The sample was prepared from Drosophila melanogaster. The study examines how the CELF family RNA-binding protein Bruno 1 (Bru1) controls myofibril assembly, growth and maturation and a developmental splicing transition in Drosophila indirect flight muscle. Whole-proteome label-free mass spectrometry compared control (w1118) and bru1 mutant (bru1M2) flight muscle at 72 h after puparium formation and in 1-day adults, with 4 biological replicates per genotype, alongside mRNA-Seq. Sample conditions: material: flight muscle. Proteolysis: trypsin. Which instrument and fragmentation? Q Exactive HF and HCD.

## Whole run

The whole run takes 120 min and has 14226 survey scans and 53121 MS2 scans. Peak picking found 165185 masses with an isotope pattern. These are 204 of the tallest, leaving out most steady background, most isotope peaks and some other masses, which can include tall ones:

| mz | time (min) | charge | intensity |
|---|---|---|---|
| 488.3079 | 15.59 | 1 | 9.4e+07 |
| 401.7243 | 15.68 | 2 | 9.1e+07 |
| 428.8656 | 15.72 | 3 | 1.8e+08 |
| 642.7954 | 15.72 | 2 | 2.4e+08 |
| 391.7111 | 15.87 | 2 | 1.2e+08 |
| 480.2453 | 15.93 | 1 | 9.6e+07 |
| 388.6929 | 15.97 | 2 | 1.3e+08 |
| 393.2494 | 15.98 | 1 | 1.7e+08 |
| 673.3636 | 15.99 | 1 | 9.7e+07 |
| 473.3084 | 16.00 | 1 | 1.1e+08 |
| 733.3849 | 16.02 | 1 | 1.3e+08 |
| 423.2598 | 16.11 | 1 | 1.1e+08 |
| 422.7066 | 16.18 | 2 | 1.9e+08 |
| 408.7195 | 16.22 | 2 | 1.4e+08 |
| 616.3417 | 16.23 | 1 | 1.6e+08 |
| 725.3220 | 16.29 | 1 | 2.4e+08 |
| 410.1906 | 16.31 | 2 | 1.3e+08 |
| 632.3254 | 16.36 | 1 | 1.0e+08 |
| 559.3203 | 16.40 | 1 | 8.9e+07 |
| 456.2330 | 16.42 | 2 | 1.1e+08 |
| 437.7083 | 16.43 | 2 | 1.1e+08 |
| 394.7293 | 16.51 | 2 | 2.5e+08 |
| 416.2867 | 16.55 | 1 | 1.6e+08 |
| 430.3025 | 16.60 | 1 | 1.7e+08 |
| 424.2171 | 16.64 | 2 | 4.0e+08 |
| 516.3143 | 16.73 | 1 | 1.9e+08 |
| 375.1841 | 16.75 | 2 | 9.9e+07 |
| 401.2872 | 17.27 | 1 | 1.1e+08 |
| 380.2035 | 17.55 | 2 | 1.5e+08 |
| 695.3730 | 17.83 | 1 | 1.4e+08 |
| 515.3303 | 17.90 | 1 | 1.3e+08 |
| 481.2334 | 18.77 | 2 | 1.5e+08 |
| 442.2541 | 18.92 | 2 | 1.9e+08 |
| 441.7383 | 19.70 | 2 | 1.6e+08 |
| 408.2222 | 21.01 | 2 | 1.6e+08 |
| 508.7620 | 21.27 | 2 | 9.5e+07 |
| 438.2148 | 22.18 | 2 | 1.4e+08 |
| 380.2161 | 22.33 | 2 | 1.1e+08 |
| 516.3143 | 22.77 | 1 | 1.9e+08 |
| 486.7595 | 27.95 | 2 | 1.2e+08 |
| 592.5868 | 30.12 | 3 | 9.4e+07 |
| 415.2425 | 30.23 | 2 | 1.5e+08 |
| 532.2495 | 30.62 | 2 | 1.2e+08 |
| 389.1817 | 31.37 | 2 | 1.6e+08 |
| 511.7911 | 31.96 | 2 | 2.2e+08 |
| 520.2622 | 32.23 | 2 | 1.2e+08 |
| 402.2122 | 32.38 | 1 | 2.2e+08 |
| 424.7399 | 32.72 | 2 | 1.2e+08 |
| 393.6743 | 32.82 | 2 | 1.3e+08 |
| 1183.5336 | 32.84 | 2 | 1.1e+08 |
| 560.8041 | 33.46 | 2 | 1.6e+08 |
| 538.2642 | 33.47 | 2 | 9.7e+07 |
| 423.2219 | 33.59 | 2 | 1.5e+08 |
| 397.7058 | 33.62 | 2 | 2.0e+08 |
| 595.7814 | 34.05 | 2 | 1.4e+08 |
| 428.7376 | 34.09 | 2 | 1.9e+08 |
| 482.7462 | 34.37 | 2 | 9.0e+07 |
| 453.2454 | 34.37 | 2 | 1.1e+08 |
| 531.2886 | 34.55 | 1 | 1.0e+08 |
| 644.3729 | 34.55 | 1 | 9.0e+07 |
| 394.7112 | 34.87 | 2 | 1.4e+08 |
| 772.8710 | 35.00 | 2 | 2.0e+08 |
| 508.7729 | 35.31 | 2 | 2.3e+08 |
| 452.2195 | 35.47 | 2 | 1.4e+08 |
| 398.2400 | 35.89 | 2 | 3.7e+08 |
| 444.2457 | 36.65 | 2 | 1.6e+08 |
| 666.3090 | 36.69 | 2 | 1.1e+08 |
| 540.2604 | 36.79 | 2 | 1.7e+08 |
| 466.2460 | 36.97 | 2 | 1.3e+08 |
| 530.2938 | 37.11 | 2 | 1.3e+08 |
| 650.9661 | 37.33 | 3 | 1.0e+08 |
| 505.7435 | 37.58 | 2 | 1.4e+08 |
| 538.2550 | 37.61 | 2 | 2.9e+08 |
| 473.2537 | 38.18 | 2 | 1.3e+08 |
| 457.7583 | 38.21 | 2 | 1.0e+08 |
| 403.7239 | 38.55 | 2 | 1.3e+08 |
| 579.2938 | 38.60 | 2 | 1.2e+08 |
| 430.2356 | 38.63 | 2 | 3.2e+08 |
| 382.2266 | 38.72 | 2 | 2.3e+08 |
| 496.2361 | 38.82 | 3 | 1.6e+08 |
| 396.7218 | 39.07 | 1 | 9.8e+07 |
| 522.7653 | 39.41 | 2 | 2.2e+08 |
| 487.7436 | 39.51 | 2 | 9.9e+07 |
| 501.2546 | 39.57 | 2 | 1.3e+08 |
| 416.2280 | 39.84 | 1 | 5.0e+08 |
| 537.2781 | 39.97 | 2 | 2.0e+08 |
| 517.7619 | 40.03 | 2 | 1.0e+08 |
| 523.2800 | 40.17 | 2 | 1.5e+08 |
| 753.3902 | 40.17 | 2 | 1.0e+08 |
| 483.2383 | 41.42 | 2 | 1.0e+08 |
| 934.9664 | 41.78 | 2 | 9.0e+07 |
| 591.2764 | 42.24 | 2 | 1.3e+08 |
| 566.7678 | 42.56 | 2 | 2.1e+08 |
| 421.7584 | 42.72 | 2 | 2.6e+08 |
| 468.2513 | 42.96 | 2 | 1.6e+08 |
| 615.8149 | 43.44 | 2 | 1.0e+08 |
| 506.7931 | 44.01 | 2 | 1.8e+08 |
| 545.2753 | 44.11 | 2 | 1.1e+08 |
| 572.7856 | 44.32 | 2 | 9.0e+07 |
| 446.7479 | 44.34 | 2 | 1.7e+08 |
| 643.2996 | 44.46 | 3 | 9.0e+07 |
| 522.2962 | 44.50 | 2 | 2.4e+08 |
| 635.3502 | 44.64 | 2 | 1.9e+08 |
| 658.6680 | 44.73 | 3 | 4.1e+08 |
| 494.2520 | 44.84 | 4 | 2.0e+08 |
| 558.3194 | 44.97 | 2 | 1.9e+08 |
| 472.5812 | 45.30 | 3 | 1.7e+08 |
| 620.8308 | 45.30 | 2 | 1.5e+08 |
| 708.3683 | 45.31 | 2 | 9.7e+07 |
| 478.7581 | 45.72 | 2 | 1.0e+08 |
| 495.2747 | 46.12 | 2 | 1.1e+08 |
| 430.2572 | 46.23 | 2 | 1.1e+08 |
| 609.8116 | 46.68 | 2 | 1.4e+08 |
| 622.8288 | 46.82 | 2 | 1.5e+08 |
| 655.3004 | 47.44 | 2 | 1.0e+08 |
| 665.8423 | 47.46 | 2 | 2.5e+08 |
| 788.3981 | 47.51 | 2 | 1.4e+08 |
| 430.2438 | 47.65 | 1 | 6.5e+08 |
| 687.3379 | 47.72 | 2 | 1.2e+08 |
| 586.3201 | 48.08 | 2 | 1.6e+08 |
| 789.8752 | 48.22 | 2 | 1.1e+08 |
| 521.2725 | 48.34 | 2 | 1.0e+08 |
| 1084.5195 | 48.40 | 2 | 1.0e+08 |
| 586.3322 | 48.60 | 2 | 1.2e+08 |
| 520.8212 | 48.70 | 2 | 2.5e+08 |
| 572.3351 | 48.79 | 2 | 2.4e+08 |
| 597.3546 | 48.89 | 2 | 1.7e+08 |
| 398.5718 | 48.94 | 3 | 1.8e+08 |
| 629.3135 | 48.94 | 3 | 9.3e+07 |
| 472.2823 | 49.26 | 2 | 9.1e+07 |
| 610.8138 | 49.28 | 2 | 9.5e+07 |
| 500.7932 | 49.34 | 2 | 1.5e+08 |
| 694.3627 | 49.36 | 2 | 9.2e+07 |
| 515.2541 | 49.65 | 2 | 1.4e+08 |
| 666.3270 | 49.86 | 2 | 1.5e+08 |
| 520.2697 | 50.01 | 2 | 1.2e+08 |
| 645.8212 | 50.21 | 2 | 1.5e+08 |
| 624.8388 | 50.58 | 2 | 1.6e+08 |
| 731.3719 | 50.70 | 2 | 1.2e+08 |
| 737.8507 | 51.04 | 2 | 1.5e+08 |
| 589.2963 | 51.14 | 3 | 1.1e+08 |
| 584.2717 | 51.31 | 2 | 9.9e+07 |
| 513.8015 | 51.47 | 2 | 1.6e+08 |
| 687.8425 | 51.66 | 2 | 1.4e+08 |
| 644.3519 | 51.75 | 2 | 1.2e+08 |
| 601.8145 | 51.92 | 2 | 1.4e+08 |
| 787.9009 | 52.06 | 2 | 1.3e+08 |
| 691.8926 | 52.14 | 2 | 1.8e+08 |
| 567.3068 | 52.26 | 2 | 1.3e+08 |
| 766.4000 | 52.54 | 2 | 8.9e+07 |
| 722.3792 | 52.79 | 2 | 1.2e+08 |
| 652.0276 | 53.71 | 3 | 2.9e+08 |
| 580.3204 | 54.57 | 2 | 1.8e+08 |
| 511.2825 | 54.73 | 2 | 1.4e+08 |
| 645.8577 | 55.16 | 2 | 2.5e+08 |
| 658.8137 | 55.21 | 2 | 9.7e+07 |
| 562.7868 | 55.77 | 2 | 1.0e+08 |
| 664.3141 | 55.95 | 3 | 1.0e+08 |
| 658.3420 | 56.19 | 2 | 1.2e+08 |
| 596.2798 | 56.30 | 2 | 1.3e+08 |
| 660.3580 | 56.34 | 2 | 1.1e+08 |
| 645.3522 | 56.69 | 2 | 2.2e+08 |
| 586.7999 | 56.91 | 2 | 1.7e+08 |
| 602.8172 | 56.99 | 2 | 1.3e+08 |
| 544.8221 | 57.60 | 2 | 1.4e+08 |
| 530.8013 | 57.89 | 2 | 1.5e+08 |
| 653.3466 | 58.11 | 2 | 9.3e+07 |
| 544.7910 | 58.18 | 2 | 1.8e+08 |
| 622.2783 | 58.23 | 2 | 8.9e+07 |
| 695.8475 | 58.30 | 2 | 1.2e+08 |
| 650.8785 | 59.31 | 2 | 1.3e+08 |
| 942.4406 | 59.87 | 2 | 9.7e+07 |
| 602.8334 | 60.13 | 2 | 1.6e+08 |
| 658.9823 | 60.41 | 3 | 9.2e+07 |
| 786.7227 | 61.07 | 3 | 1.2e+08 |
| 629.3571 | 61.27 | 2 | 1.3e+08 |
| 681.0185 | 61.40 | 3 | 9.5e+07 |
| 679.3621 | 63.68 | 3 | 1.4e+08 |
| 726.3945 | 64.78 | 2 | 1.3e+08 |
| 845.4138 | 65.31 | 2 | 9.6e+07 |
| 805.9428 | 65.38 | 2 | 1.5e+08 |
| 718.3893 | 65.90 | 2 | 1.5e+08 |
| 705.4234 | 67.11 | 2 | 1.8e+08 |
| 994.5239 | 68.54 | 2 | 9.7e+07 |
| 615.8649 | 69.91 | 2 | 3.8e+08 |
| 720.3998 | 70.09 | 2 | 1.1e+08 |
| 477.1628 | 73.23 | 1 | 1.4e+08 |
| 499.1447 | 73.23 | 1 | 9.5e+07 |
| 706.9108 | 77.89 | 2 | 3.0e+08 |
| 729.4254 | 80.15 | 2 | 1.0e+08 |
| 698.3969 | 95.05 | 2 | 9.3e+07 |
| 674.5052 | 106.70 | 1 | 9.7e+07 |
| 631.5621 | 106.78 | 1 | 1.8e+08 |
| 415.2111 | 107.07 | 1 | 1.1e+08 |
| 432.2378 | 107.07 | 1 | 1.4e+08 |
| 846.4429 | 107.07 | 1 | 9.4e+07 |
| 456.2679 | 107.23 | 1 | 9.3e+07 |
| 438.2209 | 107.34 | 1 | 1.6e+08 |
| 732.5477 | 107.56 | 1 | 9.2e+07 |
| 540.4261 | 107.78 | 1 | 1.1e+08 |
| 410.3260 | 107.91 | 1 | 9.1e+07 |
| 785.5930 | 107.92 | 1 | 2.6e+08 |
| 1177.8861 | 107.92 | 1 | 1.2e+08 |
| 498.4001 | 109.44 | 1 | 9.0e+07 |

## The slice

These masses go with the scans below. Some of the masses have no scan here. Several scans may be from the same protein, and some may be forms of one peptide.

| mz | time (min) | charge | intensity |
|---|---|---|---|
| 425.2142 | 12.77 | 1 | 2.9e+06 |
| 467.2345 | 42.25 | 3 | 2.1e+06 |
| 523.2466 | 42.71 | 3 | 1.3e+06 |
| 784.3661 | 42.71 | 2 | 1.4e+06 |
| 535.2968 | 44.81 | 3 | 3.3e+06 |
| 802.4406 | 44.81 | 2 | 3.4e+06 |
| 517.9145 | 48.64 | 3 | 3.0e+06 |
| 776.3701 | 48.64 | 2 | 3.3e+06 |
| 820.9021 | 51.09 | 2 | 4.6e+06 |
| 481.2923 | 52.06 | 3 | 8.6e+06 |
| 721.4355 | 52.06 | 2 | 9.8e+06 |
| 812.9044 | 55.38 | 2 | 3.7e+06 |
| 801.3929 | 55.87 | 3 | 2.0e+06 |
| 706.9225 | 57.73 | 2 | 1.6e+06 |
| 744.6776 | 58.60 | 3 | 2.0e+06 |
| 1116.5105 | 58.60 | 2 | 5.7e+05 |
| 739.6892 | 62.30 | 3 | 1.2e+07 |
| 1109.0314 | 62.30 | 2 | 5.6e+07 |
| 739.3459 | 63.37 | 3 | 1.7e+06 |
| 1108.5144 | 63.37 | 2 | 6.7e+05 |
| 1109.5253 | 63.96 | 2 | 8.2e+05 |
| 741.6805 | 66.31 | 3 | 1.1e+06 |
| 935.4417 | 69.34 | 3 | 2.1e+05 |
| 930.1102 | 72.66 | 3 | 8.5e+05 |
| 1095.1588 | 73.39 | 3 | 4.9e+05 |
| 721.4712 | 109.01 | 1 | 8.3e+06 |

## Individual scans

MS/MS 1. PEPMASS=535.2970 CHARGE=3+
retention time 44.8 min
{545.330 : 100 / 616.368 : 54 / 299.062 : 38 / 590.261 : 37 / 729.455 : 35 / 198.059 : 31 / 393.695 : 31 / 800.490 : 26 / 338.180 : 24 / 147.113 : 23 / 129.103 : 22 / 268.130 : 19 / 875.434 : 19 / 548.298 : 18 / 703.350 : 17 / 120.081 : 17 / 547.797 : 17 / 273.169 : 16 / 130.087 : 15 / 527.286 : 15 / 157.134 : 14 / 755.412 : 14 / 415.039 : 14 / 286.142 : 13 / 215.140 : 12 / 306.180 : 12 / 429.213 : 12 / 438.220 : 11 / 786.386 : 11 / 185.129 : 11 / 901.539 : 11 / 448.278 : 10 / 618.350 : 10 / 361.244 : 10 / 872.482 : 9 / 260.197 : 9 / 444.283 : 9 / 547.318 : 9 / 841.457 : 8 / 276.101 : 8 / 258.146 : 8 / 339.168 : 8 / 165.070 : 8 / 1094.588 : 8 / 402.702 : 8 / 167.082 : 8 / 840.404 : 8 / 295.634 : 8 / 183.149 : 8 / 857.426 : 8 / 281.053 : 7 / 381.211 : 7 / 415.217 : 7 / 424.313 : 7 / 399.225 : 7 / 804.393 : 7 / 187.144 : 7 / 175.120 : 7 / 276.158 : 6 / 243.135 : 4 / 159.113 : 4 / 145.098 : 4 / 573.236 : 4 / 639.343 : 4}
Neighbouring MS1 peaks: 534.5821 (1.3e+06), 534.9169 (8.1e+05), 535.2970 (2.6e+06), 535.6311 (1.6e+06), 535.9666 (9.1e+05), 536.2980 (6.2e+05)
Rank 1: M(+15.99)QK(+57.02)EITALAPSTIK
Confidence in the match: 0.65
Competing matches: M(+15.99)QKE(+57.02)ITALAPSTIK, 0.10
The doubt is over which residue is modified.
Protein: Actin, indirect flight muscle (Act88F, P83967) (or a close relative), if the peptide is right
Peaks accounted for, assuming the first: 129.103: y1-H2O; 130.087: y1-NH3; 147.113: y1; 157.134: internal AL-CO; 185.129: internal AL; 187.144: internal IT-CO; 215.140: internal IT; 243.135: internal EI; 260.197: y2; 268.130: internal PST-H2O; 273.169: y5^2; 276.101: b2; 286.142: internal PST; 295.634: b4^2; 361.244: y3; 393.695: b6-H2O^2; 399.225: internal PSTI; 402.702: b6^2; 415.217: internal EITA; 429.213: b7-H2O^2; 438.220: b7^2; 448.278: y4; 545.330: y5; 573.236: b4-NH3; 590.261: b4; 616.368: y6; 703.350: b5; 729.455: y7; 786.386: b6-H2O; 800.490: y8; 804.393: b6; 857.426: b7-H2O; 875.434: b7; 901.539: y9

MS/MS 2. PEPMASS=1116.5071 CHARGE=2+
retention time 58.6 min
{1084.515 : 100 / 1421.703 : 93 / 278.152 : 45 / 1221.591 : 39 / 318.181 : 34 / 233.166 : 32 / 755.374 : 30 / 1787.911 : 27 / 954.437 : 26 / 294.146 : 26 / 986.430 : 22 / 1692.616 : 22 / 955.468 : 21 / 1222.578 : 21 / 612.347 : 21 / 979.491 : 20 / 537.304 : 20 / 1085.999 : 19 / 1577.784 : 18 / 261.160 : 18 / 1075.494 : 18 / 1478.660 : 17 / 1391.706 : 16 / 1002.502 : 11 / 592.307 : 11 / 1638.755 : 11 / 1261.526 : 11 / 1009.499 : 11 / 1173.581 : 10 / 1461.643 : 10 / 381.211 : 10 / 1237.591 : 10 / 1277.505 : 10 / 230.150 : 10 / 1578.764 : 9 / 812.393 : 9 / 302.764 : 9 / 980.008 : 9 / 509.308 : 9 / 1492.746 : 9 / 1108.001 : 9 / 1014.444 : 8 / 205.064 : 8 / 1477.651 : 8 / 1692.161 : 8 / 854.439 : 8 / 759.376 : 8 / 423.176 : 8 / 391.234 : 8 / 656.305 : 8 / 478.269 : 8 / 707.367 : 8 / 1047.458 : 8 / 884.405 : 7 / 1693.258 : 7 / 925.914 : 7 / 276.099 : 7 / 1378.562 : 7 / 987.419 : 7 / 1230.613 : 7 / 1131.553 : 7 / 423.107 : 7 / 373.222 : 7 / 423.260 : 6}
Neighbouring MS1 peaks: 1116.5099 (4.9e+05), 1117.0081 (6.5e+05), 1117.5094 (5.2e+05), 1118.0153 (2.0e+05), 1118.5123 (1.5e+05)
Rank 1: FLGM(+15.99)ESC(+57.02)GIHETVYNSIMK
Confidence in the match: 0.99
Competing matches: none
Protein: Actin, indirect flight muscle (Act88F, P83967) (or a close relative)
Peaks accounted for: 205.064: internal GM(+15.99); 233.166: a2; 261.160: b2; 278.152: y2; 318.181: b3; 391.234: y3; 478.269: y4; 592.307: y5; 755.374: y6; 854.439: y7; 884.405: y15^2; 954.437: y17-CH4SO^2; 986.430: y17^2; 1084.515: y9; 1108.001: precursor-NH3^2; 1221.591: y10; 1277.505: b11; 1378.562: b12; 1391.706: y12; 1477.651: b13; 1638.755: y14

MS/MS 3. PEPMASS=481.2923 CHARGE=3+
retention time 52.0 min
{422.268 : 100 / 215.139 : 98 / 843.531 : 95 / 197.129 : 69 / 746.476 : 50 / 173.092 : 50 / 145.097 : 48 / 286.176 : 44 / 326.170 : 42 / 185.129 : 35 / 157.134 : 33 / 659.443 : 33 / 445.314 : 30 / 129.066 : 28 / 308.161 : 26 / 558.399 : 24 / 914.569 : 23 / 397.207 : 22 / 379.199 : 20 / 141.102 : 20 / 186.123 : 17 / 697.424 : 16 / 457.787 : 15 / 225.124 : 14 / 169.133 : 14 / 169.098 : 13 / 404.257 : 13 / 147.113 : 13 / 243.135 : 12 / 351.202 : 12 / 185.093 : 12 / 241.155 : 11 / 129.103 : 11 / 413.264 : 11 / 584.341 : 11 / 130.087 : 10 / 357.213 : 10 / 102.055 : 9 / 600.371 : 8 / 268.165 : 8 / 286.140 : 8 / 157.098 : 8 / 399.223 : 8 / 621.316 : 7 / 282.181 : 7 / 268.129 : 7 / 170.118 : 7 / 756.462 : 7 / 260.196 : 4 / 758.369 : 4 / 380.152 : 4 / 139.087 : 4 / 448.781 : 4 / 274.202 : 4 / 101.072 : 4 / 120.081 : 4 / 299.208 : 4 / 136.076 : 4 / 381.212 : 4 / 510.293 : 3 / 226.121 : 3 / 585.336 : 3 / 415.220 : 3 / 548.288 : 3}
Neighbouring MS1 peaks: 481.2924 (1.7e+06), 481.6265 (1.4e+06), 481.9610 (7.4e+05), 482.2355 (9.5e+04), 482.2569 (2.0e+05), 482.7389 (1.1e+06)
Rank 1: EITALAPSTIK(+57.02)IK
Confidence in the match: 0.90
Competing matches: none
Protein: Actin, indirect flight muscle (Act88F, P83967) (or a close relative)
Peaks accounted for: 102.055: a1; 129.103: y1-H2O; 130.087: y1-NH3; 141.102: internal AP-CO; 145.097: internal TA-CO; 147.113: y1; 157.098: internal PS-CO; 157.134: internal AL-CO; 169.098: internal AP; 173.092: internal TA; 185.093: internal PS; 185.129: internal AL; 215.139: a2; 225.124: b2-H2O; 243.135: b2; 260.196: y2; 268.129: internal PST-H2O; 268.165: internal ITA-H2O; 282.181: internal LAP; 286.140: internal PST; 286.176: internal ITA; 299.208: internal IK(+57.02); 326.170: b3-H2O; 357.213: internal TALA; 397.207: b4-H2O; 399.223: internal PSTI; 413.264: y7-H2O^2; 415.220: b4; 422.268: y7^2; 445.314: y3; 448.781: y8-H2O^2; 457.787: y8^2; 510.293: b5-H2O; 558.399: y4; 584.341: internal PSTIK(+57.02); 600.371: y11^2; 659.443: y5; 697.424: internal PSTIK(+57.02)I; 746.476: y6; 843.531: y7; 914.569: y8

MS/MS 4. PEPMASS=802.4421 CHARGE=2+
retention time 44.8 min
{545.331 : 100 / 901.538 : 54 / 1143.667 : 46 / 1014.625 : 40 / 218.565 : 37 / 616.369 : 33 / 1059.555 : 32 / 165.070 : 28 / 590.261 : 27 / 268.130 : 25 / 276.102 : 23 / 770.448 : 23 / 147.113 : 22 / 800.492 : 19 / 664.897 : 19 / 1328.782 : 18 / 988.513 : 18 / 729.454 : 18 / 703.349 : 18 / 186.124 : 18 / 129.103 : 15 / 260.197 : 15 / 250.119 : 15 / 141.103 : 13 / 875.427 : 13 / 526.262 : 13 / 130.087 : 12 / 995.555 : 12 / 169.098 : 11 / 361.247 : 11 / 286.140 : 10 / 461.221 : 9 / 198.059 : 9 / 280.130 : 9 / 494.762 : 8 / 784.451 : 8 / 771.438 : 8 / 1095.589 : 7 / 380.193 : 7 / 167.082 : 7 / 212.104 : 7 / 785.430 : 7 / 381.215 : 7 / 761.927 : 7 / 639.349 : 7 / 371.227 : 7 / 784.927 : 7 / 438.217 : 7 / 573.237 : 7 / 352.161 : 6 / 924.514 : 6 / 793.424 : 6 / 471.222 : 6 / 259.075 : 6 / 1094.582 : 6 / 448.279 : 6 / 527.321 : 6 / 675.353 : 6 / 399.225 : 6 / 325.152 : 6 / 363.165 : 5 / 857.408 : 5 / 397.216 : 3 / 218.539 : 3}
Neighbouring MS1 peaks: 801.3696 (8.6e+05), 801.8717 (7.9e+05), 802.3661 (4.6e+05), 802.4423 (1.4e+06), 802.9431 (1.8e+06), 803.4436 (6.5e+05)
Rank 1: M(+15.99)QK(+57.02)EITALAPSTIK
Confidence in the match: 0.90
Competing matches: none
Protein: Actin, indirect flight muscle (Act88F, P83967) (or a close relative)
Peaks accounted for: 129.103: y1-H2O; 130.087: y1-NH3; 141.103: internal AP-CO; 147.113: y1; 169.098: internal AP; 212.104: b2-CH4SO; 259.075: b2-NH3; 260.197: y2; 268.130: internal PST-H2O; 276.102: b2; 286.140: internal PST; 361.247: y3; 399.225: internal PSTI; 438.217: b7^2; 448.279: y4; 461.221: b3; 494.762: b8^2; 526.262: b4-CH4SO; 527.321: y5-H2O; 545.331: y5; 573.237: b4-NH3; 590.261: b4; 616.369: y6; 639.349: b5-CH4SO; 664.897: y12^2; 675.353: a5; 703.349: b5; 729.454: y7; 770.448: precursor-CH4SO^2; 800.492: y8; 875.427: b7; 901.538: y9; 924.514: b8-CH4SO; 988.513: b8; 995.555: b9-CH4SO; 1014.625: y10; 1059.555: b9; 1143.667: y11; 1328.782: y12

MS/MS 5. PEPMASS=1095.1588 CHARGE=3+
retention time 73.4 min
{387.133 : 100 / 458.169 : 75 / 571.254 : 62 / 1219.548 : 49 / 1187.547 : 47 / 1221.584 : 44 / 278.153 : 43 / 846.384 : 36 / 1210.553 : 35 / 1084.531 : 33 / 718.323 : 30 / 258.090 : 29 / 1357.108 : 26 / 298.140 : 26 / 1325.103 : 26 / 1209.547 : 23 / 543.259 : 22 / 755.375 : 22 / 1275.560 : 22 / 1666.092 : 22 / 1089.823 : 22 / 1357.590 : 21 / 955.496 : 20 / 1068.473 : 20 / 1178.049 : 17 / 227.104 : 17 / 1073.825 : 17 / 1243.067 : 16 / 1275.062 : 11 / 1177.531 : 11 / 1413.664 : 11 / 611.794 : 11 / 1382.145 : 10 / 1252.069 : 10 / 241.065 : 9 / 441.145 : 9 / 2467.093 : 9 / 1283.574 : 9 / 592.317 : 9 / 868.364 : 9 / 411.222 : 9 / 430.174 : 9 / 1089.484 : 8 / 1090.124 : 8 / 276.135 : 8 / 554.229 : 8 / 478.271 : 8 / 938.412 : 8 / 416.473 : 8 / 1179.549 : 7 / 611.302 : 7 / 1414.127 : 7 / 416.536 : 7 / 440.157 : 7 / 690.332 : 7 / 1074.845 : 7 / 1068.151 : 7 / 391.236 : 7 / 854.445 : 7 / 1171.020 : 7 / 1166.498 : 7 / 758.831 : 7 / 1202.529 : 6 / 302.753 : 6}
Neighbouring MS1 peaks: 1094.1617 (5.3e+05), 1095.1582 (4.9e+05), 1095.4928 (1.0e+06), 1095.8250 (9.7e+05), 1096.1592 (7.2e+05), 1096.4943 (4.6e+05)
Relative to scan 2, this peptide measures about 1051.45 Da heavier. Shared peaks include that scan's y2, y3, y4, y5, y6, y7, y9 and y10.
Rank 1: C(+57.02)PEALFQPSFLGM(+15.99)ESC(+57.02)GIHETVYNSIMK with a sodium ion in place of a proton (+21.982 Da); the site is not settled
Confidence in the match: 0.90
Competing matches: none
Protein: Actin, indirect flight muscle (Act88F, P83967)
Peaks accounted for: 227.104: internal PE; 258.090: b2; 276.135: internal FQ; 278.153: y2; 298.140: internal PEA; 387.133: b3; 391.236: y3; 411.222: internal PEAL; 430.174: a4; 440.157: b4-H2O; 458.169: b4; 478.271: y4; 543.259: a5; 571.254: b5; 592.317: y5; 611.302: y10^2; 690.332: a6; 718.323: b6; 755.375: y6; 846.384: b7; 854.445: y7; 955.496: y8; 1073.825: precursor-CH4SO^3; 1084.531: y9; 1089.484: precursor-NH3^3; 1089.823: precursor-NH3^3 iso1; 1171.020: y20^2; 1177.531: b10; 1187.547: y21-CH4SO^2; 1210.553: y21-H2O^2; 1219.548: y21^2; 1221.584: y10; 1275.062: y22-NH3^2; 1275.560: y22-NH3^2 iso1; 1283.574: y22^2; 1325.103: y23-CH4SO^2; 1357.108: y23^2; 1413.664: y24^2

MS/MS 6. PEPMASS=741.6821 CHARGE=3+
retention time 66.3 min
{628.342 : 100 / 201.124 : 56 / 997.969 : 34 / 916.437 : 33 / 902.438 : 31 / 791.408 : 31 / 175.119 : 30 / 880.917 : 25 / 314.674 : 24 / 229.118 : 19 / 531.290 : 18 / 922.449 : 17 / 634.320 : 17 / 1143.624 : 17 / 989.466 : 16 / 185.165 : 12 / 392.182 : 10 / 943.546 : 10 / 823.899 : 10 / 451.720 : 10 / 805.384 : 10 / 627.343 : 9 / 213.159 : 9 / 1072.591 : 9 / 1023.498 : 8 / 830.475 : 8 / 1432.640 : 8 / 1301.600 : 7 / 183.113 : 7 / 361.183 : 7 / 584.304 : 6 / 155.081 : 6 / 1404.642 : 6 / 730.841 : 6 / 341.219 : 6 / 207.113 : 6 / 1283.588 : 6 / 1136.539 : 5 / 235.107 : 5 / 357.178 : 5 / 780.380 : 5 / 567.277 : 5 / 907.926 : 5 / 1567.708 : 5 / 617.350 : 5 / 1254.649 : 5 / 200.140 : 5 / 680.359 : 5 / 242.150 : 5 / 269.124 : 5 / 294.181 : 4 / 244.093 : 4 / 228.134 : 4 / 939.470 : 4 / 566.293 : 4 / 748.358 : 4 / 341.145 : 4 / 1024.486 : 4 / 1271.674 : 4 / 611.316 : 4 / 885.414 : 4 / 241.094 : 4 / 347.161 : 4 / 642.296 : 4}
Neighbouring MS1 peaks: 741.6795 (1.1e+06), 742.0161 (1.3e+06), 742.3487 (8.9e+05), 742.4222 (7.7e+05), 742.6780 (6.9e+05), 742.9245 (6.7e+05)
Rank 1: not identified

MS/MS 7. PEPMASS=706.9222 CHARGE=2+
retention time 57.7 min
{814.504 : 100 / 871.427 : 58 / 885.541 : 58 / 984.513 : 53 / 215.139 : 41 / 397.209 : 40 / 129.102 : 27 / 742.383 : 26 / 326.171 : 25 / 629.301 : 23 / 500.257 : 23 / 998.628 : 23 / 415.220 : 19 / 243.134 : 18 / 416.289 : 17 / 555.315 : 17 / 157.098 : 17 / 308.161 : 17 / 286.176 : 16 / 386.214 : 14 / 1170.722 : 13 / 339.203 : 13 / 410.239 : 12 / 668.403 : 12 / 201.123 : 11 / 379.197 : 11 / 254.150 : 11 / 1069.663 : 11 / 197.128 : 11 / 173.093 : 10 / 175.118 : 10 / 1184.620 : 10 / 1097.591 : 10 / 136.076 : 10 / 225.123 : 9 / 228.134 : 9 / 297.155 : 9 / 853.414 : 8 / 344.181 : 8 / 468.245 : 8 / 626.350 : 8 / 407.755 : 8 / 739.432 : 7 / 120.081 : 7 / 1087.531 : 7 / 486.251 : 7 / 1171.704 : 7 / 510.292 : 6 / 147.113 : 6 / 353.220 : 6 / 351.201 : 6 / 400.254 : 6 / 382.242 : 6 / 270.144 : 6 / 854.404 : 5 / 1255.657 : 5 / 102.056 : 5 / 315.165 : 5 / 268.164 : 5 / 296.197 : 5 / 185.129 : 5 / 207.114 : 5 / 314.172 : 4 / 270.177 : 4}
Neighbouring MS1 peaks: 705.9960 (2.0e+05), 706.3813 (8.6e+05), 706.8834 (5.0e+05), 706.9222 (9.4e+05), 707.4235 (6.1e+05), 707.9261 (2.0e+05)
Against scan 3, this peptide measures about 29.03 Da lighter. Recurring here: that scan's b2, b4 and y1. Moved by the same mass, divided by the ion's charge: scan 3's y3 to 416.289, y7 to 814.504, y7^2 to 407.755, y8 to 885.541.
Rank 1: EITALAPSTIK(+27.99)IK
Confidence in the match: 0.90
Competing matches: none
Protein: Actin, indirect flight muscle (Act88F, P83967) (or a close relative)
Peaks accounted for: 102.056: a1; 129.102: y1-H2O; 147.113: y1; 173.093: internal TA; 185.129: internal AL; 215.139: a2; 225.123: b2-H2O; 243.134: b2; 268.164: internal ITA-H2O; 286.176: internal ITA; 326.171: b3-H2O; 344.181: b3; 353.220: internal ALAP; 397.209: b4-H2O; 407.755: y7^2; 415.220: b4; 416.289: y3; 510.292: b5-H2O; 555.315: internal PSTIK(+27.99); 668.403: internal PSTIK(+27.99)I; 814.504: y7; 885.541: y8; 998.628: y9; 1069.663: y10; 1170.722: y11

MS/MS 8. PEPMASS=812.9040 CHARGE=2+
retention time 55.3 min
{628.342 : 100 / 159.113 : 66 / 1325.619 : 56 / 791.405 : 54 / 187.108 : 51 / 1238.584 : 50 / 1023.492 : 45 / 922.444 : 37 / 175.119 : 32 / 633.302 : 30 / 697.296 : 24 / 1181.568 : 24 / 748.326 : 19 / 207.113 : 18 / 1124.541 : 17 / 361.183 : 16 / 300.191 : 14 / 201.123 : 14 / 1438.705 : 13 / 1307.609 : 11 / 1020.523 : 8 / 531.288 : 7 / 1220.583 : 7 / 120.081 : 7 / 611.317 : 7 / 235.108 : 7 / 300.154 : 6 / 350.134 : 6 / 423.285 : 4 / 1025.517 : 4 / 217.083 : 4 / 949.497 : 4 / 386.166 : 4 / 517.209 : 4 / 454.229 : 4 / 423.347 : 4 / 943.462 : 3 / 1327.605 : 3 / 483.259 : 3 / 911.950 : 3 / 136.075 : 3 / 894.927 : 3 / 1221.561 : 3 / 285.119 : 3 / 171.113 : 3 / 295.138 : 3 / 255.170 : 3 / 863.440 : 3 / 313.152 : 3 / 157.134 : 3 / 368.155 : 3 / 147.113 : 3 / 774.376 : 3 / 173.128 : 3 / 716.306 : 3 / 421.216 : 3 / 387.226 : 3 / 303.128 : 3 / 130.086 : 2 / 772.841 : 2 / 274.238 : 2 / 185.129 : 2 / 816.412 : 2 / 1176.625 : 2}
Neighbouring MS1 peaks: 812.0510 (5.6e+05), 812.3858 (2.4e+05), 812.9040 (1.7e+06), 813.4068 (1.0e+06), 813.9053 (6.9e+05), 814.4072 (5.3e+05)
Rank 1: SVLSGGTTMYPGIADR
Confidence in the match: 0.99
Competing matches: none
Protein: Actin, indirect flight muscle (Act88F, P83967)
Peaks accounted for: 136.075: Imm-Y; 157.134: internal IA-CO; 159.113: a2; 171.113: internal GI; 173.128: internal LS-CO; 175.119: y1; 185.129: internal IA; 187.108: b2; 201.123: internal LS; 300.154: internal IAD; 300.191: b3; 303.128: internal SGGT; 361.183: y3; 387.226: b4; 454.229: internal PGIAD; 483.259: b6-H2O; 531.288: y5; 611.317: y6-NH3; 628.342: y6; 774.376: y7-NH3; 791.405: y7; 922.444: y8; 1023.492: y9; 1124.541: y10; 1181.568: y11; 1220.583: y12-H2O; 1221.561: y12-NH3; 1238.584: y12; 1307.609: y13-H2O; 1325.619: y13; 1438.705: y14

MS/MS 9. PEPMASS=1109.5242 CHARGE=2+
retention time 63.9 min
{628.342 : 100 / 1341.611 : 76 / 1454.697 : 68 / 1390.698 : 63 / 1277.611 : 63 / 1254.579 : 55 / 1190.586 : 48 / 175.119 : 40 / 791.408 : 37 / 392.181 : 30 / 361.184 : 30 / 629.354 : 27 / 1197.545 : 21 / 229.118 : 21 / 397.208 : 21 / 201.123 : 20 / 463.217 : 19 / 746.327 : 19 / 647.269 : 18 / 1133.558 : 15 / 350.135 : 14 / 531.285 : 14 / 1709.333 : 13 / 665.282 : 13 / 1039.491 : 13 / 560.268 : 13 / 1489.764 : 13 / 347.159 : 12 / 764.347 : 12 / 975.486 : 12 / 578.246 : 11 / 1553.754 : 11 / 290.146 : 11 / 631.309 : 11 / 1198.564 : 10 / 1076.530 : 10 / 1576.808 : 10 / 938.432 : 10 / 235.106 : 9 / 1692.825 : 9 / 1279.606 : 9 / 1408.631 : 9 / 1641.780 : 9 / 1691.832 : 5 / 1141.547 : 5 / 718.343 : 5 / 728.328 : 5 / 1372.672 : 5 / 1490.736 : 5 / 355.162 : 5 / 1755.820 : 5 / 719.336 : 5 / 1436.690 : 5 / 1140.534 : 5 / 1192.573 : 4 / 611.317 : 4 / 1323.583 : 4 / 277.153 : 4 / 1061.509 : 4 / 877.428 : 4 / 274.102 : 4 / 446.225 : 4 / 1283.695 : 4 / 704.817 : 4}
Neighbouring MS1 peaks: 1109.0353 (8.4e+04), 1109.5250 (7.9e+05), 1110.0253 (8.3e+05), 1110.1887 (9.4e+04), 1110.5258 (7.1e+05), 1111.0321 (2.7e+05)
Against scan 8, the neutral mass is about 593.24 Da heavier. Shared peaks include scan 8's y1, y3, y5, y6 and y7.
Rank 1: DLYAN(+0.98)SVLSGGTTM(+15.99)YPGIADR
Confidence in the match: 0.98
Competing matches: none
Protein: Actin, indirect flight muscle (Act88F, P83967)
Peaks accounted for: 175.119: y1; 201.123: a2; 229.118: b2; 235.106: internal YA; 274.102: internal AN(+0.98)S; 277.153: internal LY; 290.146: y2; 350.135: internal YAN(+0.98); 361.184: y3; 392.181: b3; 463.217: b4; 531.285: y5; 578.246: b5; 611.317: y6-NH3; 628.342: y6; 647.269: b6-H2O; 665.282: b6; 719.336: y14-NH3^2; 746.327: b7-H2O; 764.347: b7; 791.408: y7; 877.428: b8; 938.432: y8; 975.486: y9-CH4SO; 1039.491: y9; 1133.558: y11-CH4SO; 1140.534: y10; 1141.547: y10 iso1; 1190.586: y12-CH4SO; 1197.545: y11; 1254.579: y12; 1277.611: y13-CH4SO; 1323.583: y13-H2O; 1341.611: y13; 1390.698: y14-CH4SO; 1436.690: y14-H2O; 1454.697: y14; 1489.764: y15-CH4SO; 1553.754: y15; 1576.808: y16-CH4SO; 1691.832: y17-CH4SO; 1692.825: y17-CH4SO iso1; 1755.820: y17

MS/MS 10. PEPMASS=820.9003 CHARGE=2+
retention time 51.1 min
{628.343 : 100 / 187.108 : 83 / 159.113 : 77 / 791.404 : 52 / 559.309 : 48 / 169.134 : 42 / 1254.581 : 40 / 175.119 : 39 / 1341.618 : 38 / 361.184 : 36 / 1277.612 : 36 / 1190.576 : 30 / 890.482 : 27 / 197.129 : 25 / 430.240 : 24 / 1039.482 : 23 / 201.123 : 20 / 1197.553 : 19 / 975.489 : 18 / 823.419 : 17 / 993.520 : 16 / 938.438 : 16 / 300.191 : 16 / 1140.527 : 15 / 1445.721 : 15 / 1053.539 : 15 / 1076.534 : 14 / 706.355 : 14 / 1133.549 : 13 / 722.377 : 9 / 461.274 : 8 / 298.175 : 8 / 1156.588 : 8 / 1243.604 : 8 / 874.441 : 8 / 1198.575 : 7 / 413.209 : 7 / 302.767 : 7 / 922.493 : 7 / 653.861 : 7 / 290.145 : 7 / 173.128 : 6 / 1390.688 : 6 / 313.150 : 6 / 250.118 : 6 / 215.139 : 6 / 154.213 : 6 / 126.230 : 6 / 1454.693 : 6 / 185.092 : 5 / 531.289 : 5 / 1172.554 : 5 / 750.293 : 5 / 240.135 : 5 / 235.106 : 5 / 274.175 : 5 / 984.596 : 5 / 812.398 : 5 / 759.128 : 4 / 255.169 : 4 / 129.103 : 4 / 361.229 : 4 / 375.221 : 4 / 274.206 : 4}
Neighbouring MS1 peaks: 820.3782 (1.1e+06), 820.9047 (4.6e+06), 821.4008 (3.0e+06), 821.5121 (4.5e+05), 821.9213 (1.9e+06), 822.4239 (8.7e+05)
Against scan 8, the neutral mass is about 15.99 Da heavier. The peaks in common include scan 8's b2, b3, y1, y3, y5, y6 and y7. Shifted by that mass: that scan's y8 to 938.438, y9 to 1039.482, y10 to 1140.527, y11 to 1197.553, y12 to 1254.581.
Rank 1: SVLSGGTTM(+15.99)YPGIADR
Confidence in the match: 0.99
Competing matches: none
Protein: Actin, indirect flight muscle (Act88F, P83967)
Peaks accounted for: 159.113: a2; 173.128: internal LS-CO; 175.119: y1; 187.108: b2; 201.123: internal LS; 290.145: y2; 300.191: b3; 361.184: y3; 531.289: y5; 628.343: y6; 791.404: y7; 812.398: precursor-NH3^2; 874.441: y8-CH4SO; 938.438: y8; 975.489: y9-CH4SO; 1039.482: y9; 1076.534: y10-CH4SO; 1140.527: y10; 1190.576: y12-CH4SO; 1197.553: y11; 1254.581: y12; 1277.612: y13-CH4SO; 1341.618: y13; 1390.688: y14-CH4SO; 1454.693: y14

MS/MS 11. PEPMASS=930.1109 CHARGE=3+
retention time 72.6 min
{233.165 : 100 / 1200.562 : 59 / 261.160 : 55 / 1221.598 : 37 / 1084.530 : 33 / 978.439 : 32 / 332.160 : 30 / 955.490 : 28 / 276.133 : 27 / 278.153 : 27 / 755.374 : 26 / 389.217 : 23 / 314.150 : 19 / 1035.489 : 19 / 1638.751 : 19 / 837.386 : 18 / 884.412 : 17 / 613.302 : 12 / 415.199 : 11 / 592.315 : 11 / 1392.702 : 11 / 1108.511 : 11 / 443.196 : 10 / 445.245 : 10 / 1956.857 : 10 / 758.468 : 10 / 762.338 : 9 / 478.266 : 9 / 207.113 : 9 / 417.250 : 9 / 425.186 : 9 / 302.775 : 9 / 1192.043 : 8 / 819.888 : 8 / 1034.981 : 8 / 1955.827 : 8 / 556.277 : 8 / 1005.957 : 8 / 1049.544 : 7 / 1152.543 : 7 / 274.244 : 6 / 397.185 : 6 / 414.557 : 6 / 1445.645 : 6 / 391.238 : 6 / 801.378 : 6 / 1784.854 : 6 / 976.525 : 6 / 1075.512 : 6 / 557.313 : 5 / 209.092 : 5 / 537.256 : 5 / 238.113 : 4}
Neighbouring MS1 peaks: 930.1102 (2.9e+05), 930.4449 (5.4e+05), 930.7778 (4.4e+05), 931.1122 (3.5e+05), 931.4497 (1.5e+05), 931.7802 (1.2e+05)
Relative to scan 2, the neutral mass is about 556.31 Da heavier. Recurring here: scan 2's y3, y4, y5, y6, y9, y10, y14 and y15^2.
Rank 1: LFQPSFLGMESC(+57.02)GIHETVYNSIMK
Confidence in the match: 0.99
Competing matches: none
Protein: Actin, indirect flight muscle (Act88F, P83967) (or a close relative)
Peaks accounted for: 233.165: a2; 261.160: b2; 276.133: internal FQ; 278.153: y2; 314.150: internal PSF-H2O; 332.160: internal PSF; 389.217: b3; 391.238: y3; 445.245: internal PSFL; 478.266: y4; 556.277: b5-NH3; 592.315: y5; 755.374: y6; 819.888: y14^2; 884.412: y15^2; 955.490: y8; 978.439: y17^2; 1034.981: y18^2; 1035.489: y18^2 iso1; 1084.530: y9; 1108.511: y19^2; 1192.043: y21-NH3^2; 1200.562: y21^2; 1221.598: y10; 1638.751: y14; 1955.827: y17

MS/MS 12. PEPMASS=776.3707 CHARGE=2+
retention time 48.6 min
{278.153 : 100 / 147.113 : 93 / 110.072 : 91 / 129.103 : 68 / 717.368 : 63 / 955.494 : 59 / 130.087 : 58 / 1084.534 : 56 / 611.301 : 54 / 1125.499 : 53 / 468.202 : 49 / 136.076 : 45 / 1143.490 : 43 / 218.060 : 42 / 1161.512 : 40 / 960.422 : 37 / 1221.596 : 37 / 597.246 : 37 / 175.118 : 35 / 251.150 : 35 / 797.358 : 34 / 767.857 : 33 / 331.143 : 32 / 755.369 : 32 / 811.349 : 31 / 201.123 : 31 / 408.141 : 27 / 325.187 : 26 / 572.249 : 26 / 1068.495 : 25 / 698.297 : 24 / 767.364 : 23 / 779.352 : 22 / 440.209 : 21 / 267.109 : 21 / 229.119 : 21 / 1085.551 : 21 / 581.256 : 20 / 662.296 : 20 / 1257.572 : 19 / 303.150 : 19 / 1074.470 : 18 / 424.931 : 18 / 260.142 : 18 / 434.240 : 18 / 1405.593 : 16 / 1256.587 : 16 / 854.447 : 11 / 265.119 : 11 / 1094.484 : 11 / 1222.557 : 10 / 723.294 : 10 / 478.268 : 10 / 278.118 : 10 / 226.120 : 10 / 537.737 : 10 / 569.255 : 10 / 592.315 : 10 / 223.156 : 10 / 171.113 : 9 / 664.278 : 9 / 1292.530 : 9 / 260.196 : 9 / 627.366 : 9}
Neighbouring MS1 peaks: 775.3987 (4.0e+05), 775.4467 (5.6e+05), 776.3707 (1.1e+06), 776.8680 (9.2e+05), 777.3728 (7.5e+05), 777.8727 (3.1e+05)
Against scan 11, this peptide measures about 1236.58 Da lighter. Shared peaks include scan 11's y2, y4, y5, y6, y8, y9 and y10.
Rank 1: C(+57.02)GIHETVYNSIMK
Confidence in the match: 0.99
Competing matches: none
Protein: Actin, indirect flight muscle (Act88F, P83967) (or a close relative)
Peaks accounted for: 110.072: Imm-H; 129.103: y1-H2O; 130.087: y1-NH3; 136.076: Imm-Y; 147.113: y1; 171.113: internal GI; 201.123: internal TV; 218.060: b2; 223.156: internal IH-CO; 251.150: internal IH; 260.142: y2-H2O; 267.109: internal HE; 278.153: y2; 303.150: a3; 331.143: b3; 440.209: a4; 468.202: b4; 478.268: y4; 537.737: b9^2; 572.249: b10-H2O^2; 581.256: b10^2; 592.315: y5; 597.246: b5; 611.301: y10^2; 698.297: b6; 755.369: y6; 767.364: precursor-H2O^2; 767.857: precursor-NH3^2; 779.352: b7-H2O; 797.358: b7; 854.447: y7; 955.494: y8; 960.422: b8; 1074.470: b9; 1084.534: y9; 1143.490: b10-H2O; 1161.512: b10; 1221.596: y10; 1256.587: b11-H2O; 1257.572: b11-NH3

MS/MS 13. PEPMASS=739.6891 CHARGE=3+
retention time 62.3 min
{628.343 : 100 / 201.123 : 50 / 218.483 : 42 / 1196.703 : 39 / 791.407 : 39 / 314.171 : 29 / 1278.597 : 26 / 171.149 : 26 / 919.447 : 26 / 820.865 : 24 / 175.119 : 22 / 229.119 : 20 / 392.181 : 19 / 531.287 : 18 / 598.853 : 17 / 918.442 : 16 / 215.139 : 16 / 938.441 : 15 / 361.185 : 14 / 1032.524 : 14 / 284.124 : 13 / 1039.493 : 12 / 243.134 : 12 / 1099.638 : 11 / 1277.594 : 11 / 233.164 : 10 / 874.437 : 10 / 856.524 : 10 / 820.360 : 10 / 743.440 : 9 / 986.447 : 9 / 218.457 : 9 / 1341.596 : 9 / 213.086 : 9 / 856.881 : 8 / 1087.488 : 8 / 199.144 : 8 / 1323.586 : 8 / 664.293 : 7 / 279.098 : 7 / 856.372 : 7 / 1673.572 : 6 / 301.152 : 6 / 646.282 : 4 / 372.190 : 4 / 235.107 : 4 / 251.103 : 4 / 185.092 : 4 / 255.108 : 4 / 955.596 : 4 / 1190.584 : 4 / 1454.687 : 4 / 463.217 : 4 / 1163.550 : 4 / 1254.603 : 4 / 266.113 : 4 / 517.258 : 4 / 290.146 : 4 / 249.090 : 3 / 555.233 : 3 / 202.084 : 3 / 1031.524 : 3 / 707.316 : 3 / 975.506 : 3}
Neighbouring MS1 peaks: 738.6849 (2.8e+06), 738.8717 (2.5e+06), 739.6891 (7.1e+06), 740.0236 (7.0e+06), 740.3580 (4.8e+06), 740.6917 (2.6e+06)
Compared with scan 9, this peptide measures about 0.99 Da lighter. The peaks in common include scan 9's y3, y5, y6, y7, y8, y9, y13 and y14. Shifted by that mass: that scan's b6 to 664.293.
Rank 1: DLYANSVLSGGTTM(+15.99)YPGIADR
Confidence in the match: 0.99
Competing matches: none
Protein: Actin, indirect flight muscle (Act88F, P83967)
Peaks accounted for: 175.119: y1; 201.123: a2; 202.084: internal NS; 229.119: b2; 235.107: internal YA; 249.090: internal TM(+15.99); 290.146: y2; 301.152: internal NSV; 361.185: y3; 372.190: internal ANSV; 392.181: b3; 463.217: b4; 531.287: y5; 628.343: y6; 646.282: b6-H2O; 664.293: b6; 791.407: y7; 874.437: y8-CH4SO; 938.441: y8; 986.447: y19-NH3^2; 1039.493: y9; 1190.584: y12-CH4SO; 1323.586: y13-H2O; 1341.596: y13; 1454.687: y14
Likely also present: DPAPGSVILLENVR/2 at m/z 740.41, with 213.086: b2; 284.124: b3; 743.440: y6; 856.524: y7; 955.596: y8; 1196.703: y11

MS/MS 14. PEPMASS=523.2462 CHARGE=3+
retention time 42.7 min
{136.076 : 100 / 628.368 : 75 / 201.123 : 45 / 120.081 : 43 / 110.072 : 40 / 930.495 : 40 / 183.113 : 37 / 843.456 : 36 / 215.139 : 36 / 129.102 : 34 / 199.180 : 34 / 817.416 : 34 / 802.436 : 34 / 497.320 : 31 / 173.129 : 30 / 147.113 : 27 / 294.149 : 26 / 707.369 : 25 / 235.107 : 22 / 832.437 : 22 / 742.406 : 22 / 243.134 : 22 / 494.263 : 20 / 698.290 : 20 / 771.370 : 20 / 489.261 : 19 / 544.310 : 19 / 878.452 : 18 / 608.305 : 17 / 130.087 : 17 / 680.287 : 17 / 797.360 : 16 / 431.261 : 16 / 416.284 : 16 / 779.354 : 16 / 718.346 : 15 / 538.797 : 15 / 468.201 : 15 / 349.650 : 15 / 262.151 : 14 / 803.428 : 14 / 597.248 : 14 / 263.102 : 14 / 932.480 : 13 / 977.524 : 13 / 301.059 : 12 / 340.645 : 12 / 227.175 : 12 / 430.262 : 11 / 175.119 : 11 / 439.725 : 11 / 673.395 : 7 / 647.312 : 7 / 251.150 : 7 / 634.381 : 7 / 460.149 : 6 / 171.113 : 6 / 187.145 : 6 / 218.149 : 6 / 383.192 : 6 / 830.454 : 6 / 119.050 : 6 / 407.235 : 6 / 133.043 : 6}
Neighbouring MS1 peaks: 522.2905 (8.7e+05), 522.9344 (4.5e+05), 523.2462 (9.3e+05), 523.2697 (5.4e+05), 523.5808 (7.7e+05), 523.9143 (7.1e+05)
Compared with scan 12, the neutral mass is about 15.99 Da heavier. The peaks in common include scan 12's b4, b5, b6, b7 and y1. Moved by the same mass: scan 12's y2 to 294.149, y4 to 494.263, y5 to 608.305, y6 to 771.370.
Rank 1: C(+57.02)GIHETVYNSIM(+15.99)K
Confidence in the match: 0.99
Competing matches: none
Protein: Actin, indirect flight muscle (Act88F, P83967) (or a close relative)
Peaks accounted for: 110.072: Imm-H; 129.102: y1-H2O; 130.087: y1-NH3; 133.043: a1; 136.076: Imm-Y; 147.113: y1; 294.149: y2; 340.645: b6-H2O^2; 349.650: b6^2; 407.235: y3; 430.262: y4-CH4SO; 468.201: b4; 494.263: y4; 544.310: y5-CH4SO; 597.248: b5; 608.305: y5; 680.287: b6-H2O; 698.290: b6; 707.369: y6-CH4SO; 771.370: y6; 779.354: b7-H2O; 797.360: b7

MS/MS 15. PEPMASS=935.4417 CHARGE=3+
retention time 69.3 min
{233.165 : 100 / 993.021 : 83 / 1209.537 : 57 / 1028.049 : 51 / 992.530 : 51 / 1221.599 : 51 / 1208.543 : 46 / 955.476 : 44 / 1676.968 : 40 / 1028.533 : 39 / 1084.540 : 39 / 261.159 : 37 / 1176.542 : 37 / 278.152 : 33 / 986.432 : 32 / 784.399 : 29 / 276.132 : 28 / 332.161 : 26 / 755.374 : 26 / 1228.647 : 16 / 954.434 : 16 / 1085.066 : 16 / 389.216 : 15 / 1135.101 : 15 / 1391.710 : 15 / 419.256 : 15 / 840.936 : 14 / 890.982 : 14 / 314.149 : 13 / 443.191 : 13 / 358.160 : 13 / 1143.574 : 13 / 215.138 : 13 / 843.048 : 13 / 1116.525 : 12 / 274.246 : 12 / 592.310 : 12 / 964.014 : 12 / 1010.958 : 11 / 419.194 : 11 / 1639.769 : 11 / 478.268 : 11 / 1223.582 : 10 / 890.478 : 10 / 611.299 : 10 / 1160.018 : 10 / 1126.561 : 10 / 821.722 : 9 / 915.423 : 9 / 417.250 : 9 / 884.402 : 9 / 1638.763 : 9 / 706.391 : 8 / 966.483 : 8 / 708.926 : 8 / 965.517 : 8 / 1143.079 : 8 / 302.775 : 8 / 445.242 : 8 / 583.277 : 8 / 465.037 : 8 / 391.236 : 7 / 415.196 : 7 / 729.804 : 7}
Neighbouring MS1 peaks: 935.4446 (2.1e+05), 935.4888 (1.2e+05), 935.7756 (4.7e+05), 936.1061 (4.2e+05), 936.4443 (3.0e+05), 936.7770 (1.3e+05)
Relative to scan 11, the neutral mass is about 15.99 Da heavier. Recurring here: that scan's y4, y5, y6, y8, y9, y10, y14 and y15^2. Moved by the same mass, divided by the ion's charge: that scan's y17^2 to 986.432, y21^2 to 1208.543.
Rank 1: LFQPSFLGM(+15.99)ESC(+57.02)GIHETVYNSIMK
Confidence in the match: 0.99
Competing matches: none
Protein: Actin, indirect flight muscle (Act88F, P83967) (or a close relative)
Peaks accounted for: 233.165: a2; 261.159: b2; 278.152: y2; 314.149: internal PSF-H2O; 332.161: internal PSF; 389.216: b3; 391.236: y3; 445.242: internal PSFL; 478.268: y4; 592.310: y5; 611.299: y10^2; 755.374: y6; 884.402: y15^2; 890.478: b8; 954.434: y17-CH4SO^2; 955.476: y8; 986.432: y17^2; 1084.540: y9; 1160.018: y20^2; 1176.542: y21-CH4SO^2; 1208.543: y21^2; 1221.599: y10; 1391.710: y12; 1638.763: y14; 1639.769: y14 iso1

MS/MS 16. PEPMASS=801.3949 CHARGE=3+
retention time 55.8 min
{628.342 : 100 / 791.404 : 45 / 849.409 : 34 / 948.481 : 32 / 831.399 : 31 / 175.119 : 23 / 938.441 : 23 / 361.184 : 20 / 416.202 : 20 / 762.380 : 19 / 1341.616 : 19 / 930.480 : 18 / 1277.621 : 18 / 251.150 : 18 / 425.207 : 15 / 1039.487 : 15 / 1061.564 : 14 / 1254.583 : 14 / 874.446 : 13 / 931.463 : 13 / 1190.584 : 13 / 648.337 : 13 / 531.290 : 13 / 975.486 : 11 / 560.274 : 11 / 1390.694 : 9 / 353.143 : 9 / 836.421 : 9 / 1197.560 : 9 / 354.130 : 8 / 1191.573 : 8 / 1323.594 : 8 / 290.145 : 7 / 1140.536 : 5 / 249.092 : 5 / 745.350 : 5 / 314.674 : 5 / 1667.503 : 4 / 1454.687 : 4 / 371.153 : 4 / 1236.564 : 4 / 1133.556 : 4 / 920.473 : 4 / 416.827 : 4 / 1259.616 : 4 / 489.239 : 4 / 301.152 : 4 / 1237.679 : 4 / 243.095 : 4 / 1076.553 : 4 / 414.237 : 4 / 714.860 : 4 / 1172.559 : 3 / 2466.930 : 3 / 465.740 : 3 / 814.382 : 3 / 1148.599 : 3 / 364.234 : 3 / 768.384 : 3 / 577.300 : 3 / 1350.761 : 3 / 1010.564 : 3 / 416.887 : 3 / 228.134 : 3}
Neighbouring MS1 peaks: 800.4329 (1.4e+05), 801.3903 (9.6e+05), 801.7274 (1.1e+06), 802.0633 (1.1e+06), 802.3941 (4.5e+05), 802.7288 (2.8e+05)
Compared with scan 13, this peptide measures about 185.12 Da heavier. The peaks in common include scan 13's y3, y5, y6, y7, y8, y9, y13 and y14. Moved by the same mass: scan 13's b2 to 414.237 (b3 here), b3 to 577.300 (b4 here), b4 to 648.337 (b5 here), b6 to 849.409 (b7 here).
Rank 1: (+57.02)-KDLYANSVLSGGTTM(+15.99)YPGIADR
Confidence in the match: 0.50
Competing matches: K(+57.02)DLYANSVLSGGTTM(+15.99)YPGIADR, 0.25
The doubt is over which residue is modified.
Protein: Actin, indirect flight muscle (Act88F, P83967), if the peptide is right
Peaks accounted for, assuming the first: 175.119: y1; 249.092: internal TM(+15.99); 290.145: y2; 301.152: b2; 314.674: y6^2; 361.184: y3; 414.237: b3; 416.202: b7-H2O^2; 425.207: b7^2; 465.740: b8-H2O^2; 531.290: y5; 560.274: b4-NH3; 577.300: b4; 628.342: y6; 648.337: b5; 745.350: b6-NH3; 762.380: b6; 768.384: y15-H2O^2; 791.404: y7; 831.399: b7-H2O; 849.409: b7; 874.446: y8-CH4SO; 930.480: b8-H2O; 931.463: b8-NH3; 938.441: y8; 948.481: b8; 975.486: y9-CH4SO; 1039.487: y9; 1061.564: b9; 1133.556: y11-CH4SO; 1140.536: y10; 1148.599: b10; 1190.584: y12-CH4SO; 1197.560: y11; 1236.564: y12-H2O; 1254.583: y12; 1277.621: y13-CH4SO; 1323.594: y13-H2O; 1341.616: y13; 1390.694: y14-CH4SO; 1454.687: y14

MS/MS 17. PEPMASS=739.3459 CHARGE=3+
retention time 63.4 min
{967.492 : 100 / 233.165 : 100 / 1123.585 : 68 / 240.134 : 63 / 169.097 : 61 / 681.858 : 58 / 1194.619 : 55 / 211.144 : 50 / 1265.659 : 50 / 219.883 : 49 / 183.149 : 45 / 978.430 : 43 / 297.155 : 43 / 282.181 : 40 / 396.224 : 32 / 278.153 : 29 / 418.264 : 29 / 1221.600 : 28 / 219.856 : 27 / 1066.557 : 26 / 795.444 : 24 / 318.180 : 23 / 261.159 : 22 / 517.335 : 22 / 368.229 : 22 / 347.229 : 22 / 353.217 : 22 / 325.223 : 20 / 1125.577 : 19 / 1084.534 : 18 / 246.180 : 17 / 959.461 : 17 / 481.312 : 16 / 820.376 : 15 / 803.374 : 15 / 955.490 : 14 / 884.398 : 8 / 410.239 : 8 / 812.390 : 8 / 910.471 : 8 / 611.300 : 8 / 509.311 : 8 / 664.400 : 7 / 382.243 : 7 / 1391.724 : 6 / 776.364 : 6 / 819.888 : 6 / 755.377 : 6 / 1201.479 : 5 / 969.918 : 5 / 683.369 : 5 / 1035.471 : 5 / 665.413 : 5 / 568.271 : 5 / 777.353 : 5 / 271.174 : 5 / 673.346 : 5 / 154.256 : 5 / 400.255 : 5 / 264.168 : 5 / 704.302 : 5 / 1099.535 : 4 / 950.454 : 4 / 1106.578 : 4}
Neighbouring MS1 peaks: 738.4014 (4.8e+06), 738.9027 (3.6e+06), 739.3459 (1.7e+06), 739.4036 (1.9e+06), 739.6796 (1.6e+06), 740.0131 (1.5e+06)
Compared with scan 2, the neutral mass is about 15.98 Da lighter. Shared peaks include that scan's b2, b3, y2, y6, y9, y10, y12 and y15^2. Moved by the same mass, divided by the ion's charge: that scan's y17^2 to 978.430.
Rank 1: FLGMESC(+57.02)GIHETVYNSIMK
Confidence in the match: 0.99
Competing matches: none
Protein: Actin, indirect flight muscle (Act88F, P83967) (or a close relative)
Peaks accounted for: 233.165: a2; 261.159: b2; 278.153: y2; 318.180: b3; 611.300: y10^2; 755.377: y6; 776.364: y13^2; 819.888: y14^2; 884.398: y15^2; 955.490: y8; 969.918: y17-NH3^2; 978.430: y17^2; 1035.471: b18^2; 1084.534: y9; 1221.600: y10; 1391.724: y12

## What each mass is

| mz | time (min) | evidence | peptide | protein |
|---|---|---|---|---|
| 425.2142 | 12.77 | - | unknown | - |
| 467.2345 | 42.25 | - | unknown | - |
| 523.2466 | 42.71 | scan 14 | C(+57.02)GIHETVYNSIM(+15.99)K | Act88F (or a close relative) |
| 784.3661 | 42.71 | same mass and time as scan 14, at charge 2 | C(+57.02)GIHETVYNSIM(+15.99)K | Act88F (or a close relative) |
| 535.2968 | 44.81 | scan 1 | M(+15.99)QK(+57.02)EITALAPSTIK (uncertain) | Act88F (or a close relative), if the peptide is right |
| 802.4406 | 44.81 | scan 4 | M(+15.99)QK(+57.02)EITALAPSTIK | Act88F (or a close relative) |
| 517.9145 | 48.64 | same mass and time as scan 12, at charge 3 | C(+57.02)GIHETVYNSIMK | Act88F (or a close relative) |
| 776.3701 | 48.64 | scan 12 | C(+57.02)GIHETVYNSIMK | Act88F (or a close relative) |
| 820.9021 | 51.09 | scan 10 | SVLSGGTTM(+15.99)YPGIADR | Act88F |
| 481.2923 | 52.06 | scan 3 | EITALAPSTIK(+57.02)IK | Act88F (or a close relative) |
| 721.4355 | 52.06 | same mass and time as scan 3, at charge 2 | EITALAPSTIK(+57.02)IK | Act88F (or a close relative) |
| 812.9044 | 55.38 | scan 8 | SVLSGGTTMYPGIADR | Act88F |
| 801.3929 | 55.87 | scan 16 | (+57.02)-KDLYANSVLSGGTTM(+15.99)YPGIADR (uncertain) | Act88F, if the peptide is right |
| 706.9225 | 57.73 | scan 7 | EITALAPSTIK(+27.99)IK | Act88F (or a close relative) |
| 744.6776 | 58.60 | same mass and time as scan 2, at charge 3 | FLGM(+15.99)ESC(+57.02)GIHETVYNSIMK | Act88F (or a close relative) |
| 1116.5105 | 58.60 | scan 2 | FLGM(+15.99)ESC(+57.02)GIHETVYNSIMK | Act88F (or a close relative) |
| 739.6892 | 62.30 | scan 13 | DLYANSVLSGGTTM(+15.99)YPGIADR | Act88F |
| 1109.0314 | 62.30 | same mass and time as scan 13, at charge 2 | DLYANSVLSGGTTM(+15.99)YPGIADR | Act88F |
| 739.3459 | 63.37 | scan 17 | FLGMESC(+57.02)GIHETVYNSIMK | Act88F (or a close relative) |
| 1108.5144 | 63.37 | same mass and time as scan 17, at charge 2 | FLGMESC(+57.02)GIHETVYNSIMK | Act88F (or a close relative) |
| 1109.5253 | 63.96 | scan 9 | DLYAN(+0.98)SVLSGGTTM(+15.99)YPGIADR | Act88F |
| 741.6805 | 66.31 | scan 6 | unknown | - |
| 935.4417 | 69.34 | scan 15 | LFQPSFLGM(+15.99)ESC(+57.02)GIHETVYNSIMK | Act88F (or a close relative) |
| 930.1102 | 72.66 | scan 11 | LFQPSFLGMESC(+57.02)GIHETVYNSIMK | Act88F (or a close relative) |
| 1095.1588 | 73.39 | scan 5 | C(+57.02)PEALFQPSFLGM(+15.99)ESC(+57.02)GIHETVYNSIMK + a sodium ion in place of a proton (+21.982 Da) (site open) | Act88F |
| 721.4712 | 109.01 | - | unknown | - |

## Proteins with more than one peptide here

- Scans 2, 3, 4, 5, 7, 8, 9, 10, 11, 12, 13, 14, 15 and 17: 8 peptides of Actin, indirect flight muscle (Act88F, P83967). These scans cover residues 258-285 and 293-329 of its 376 residues. 5 of the peptides could also come from a close relative. Scans 1 and 16 may belong here too.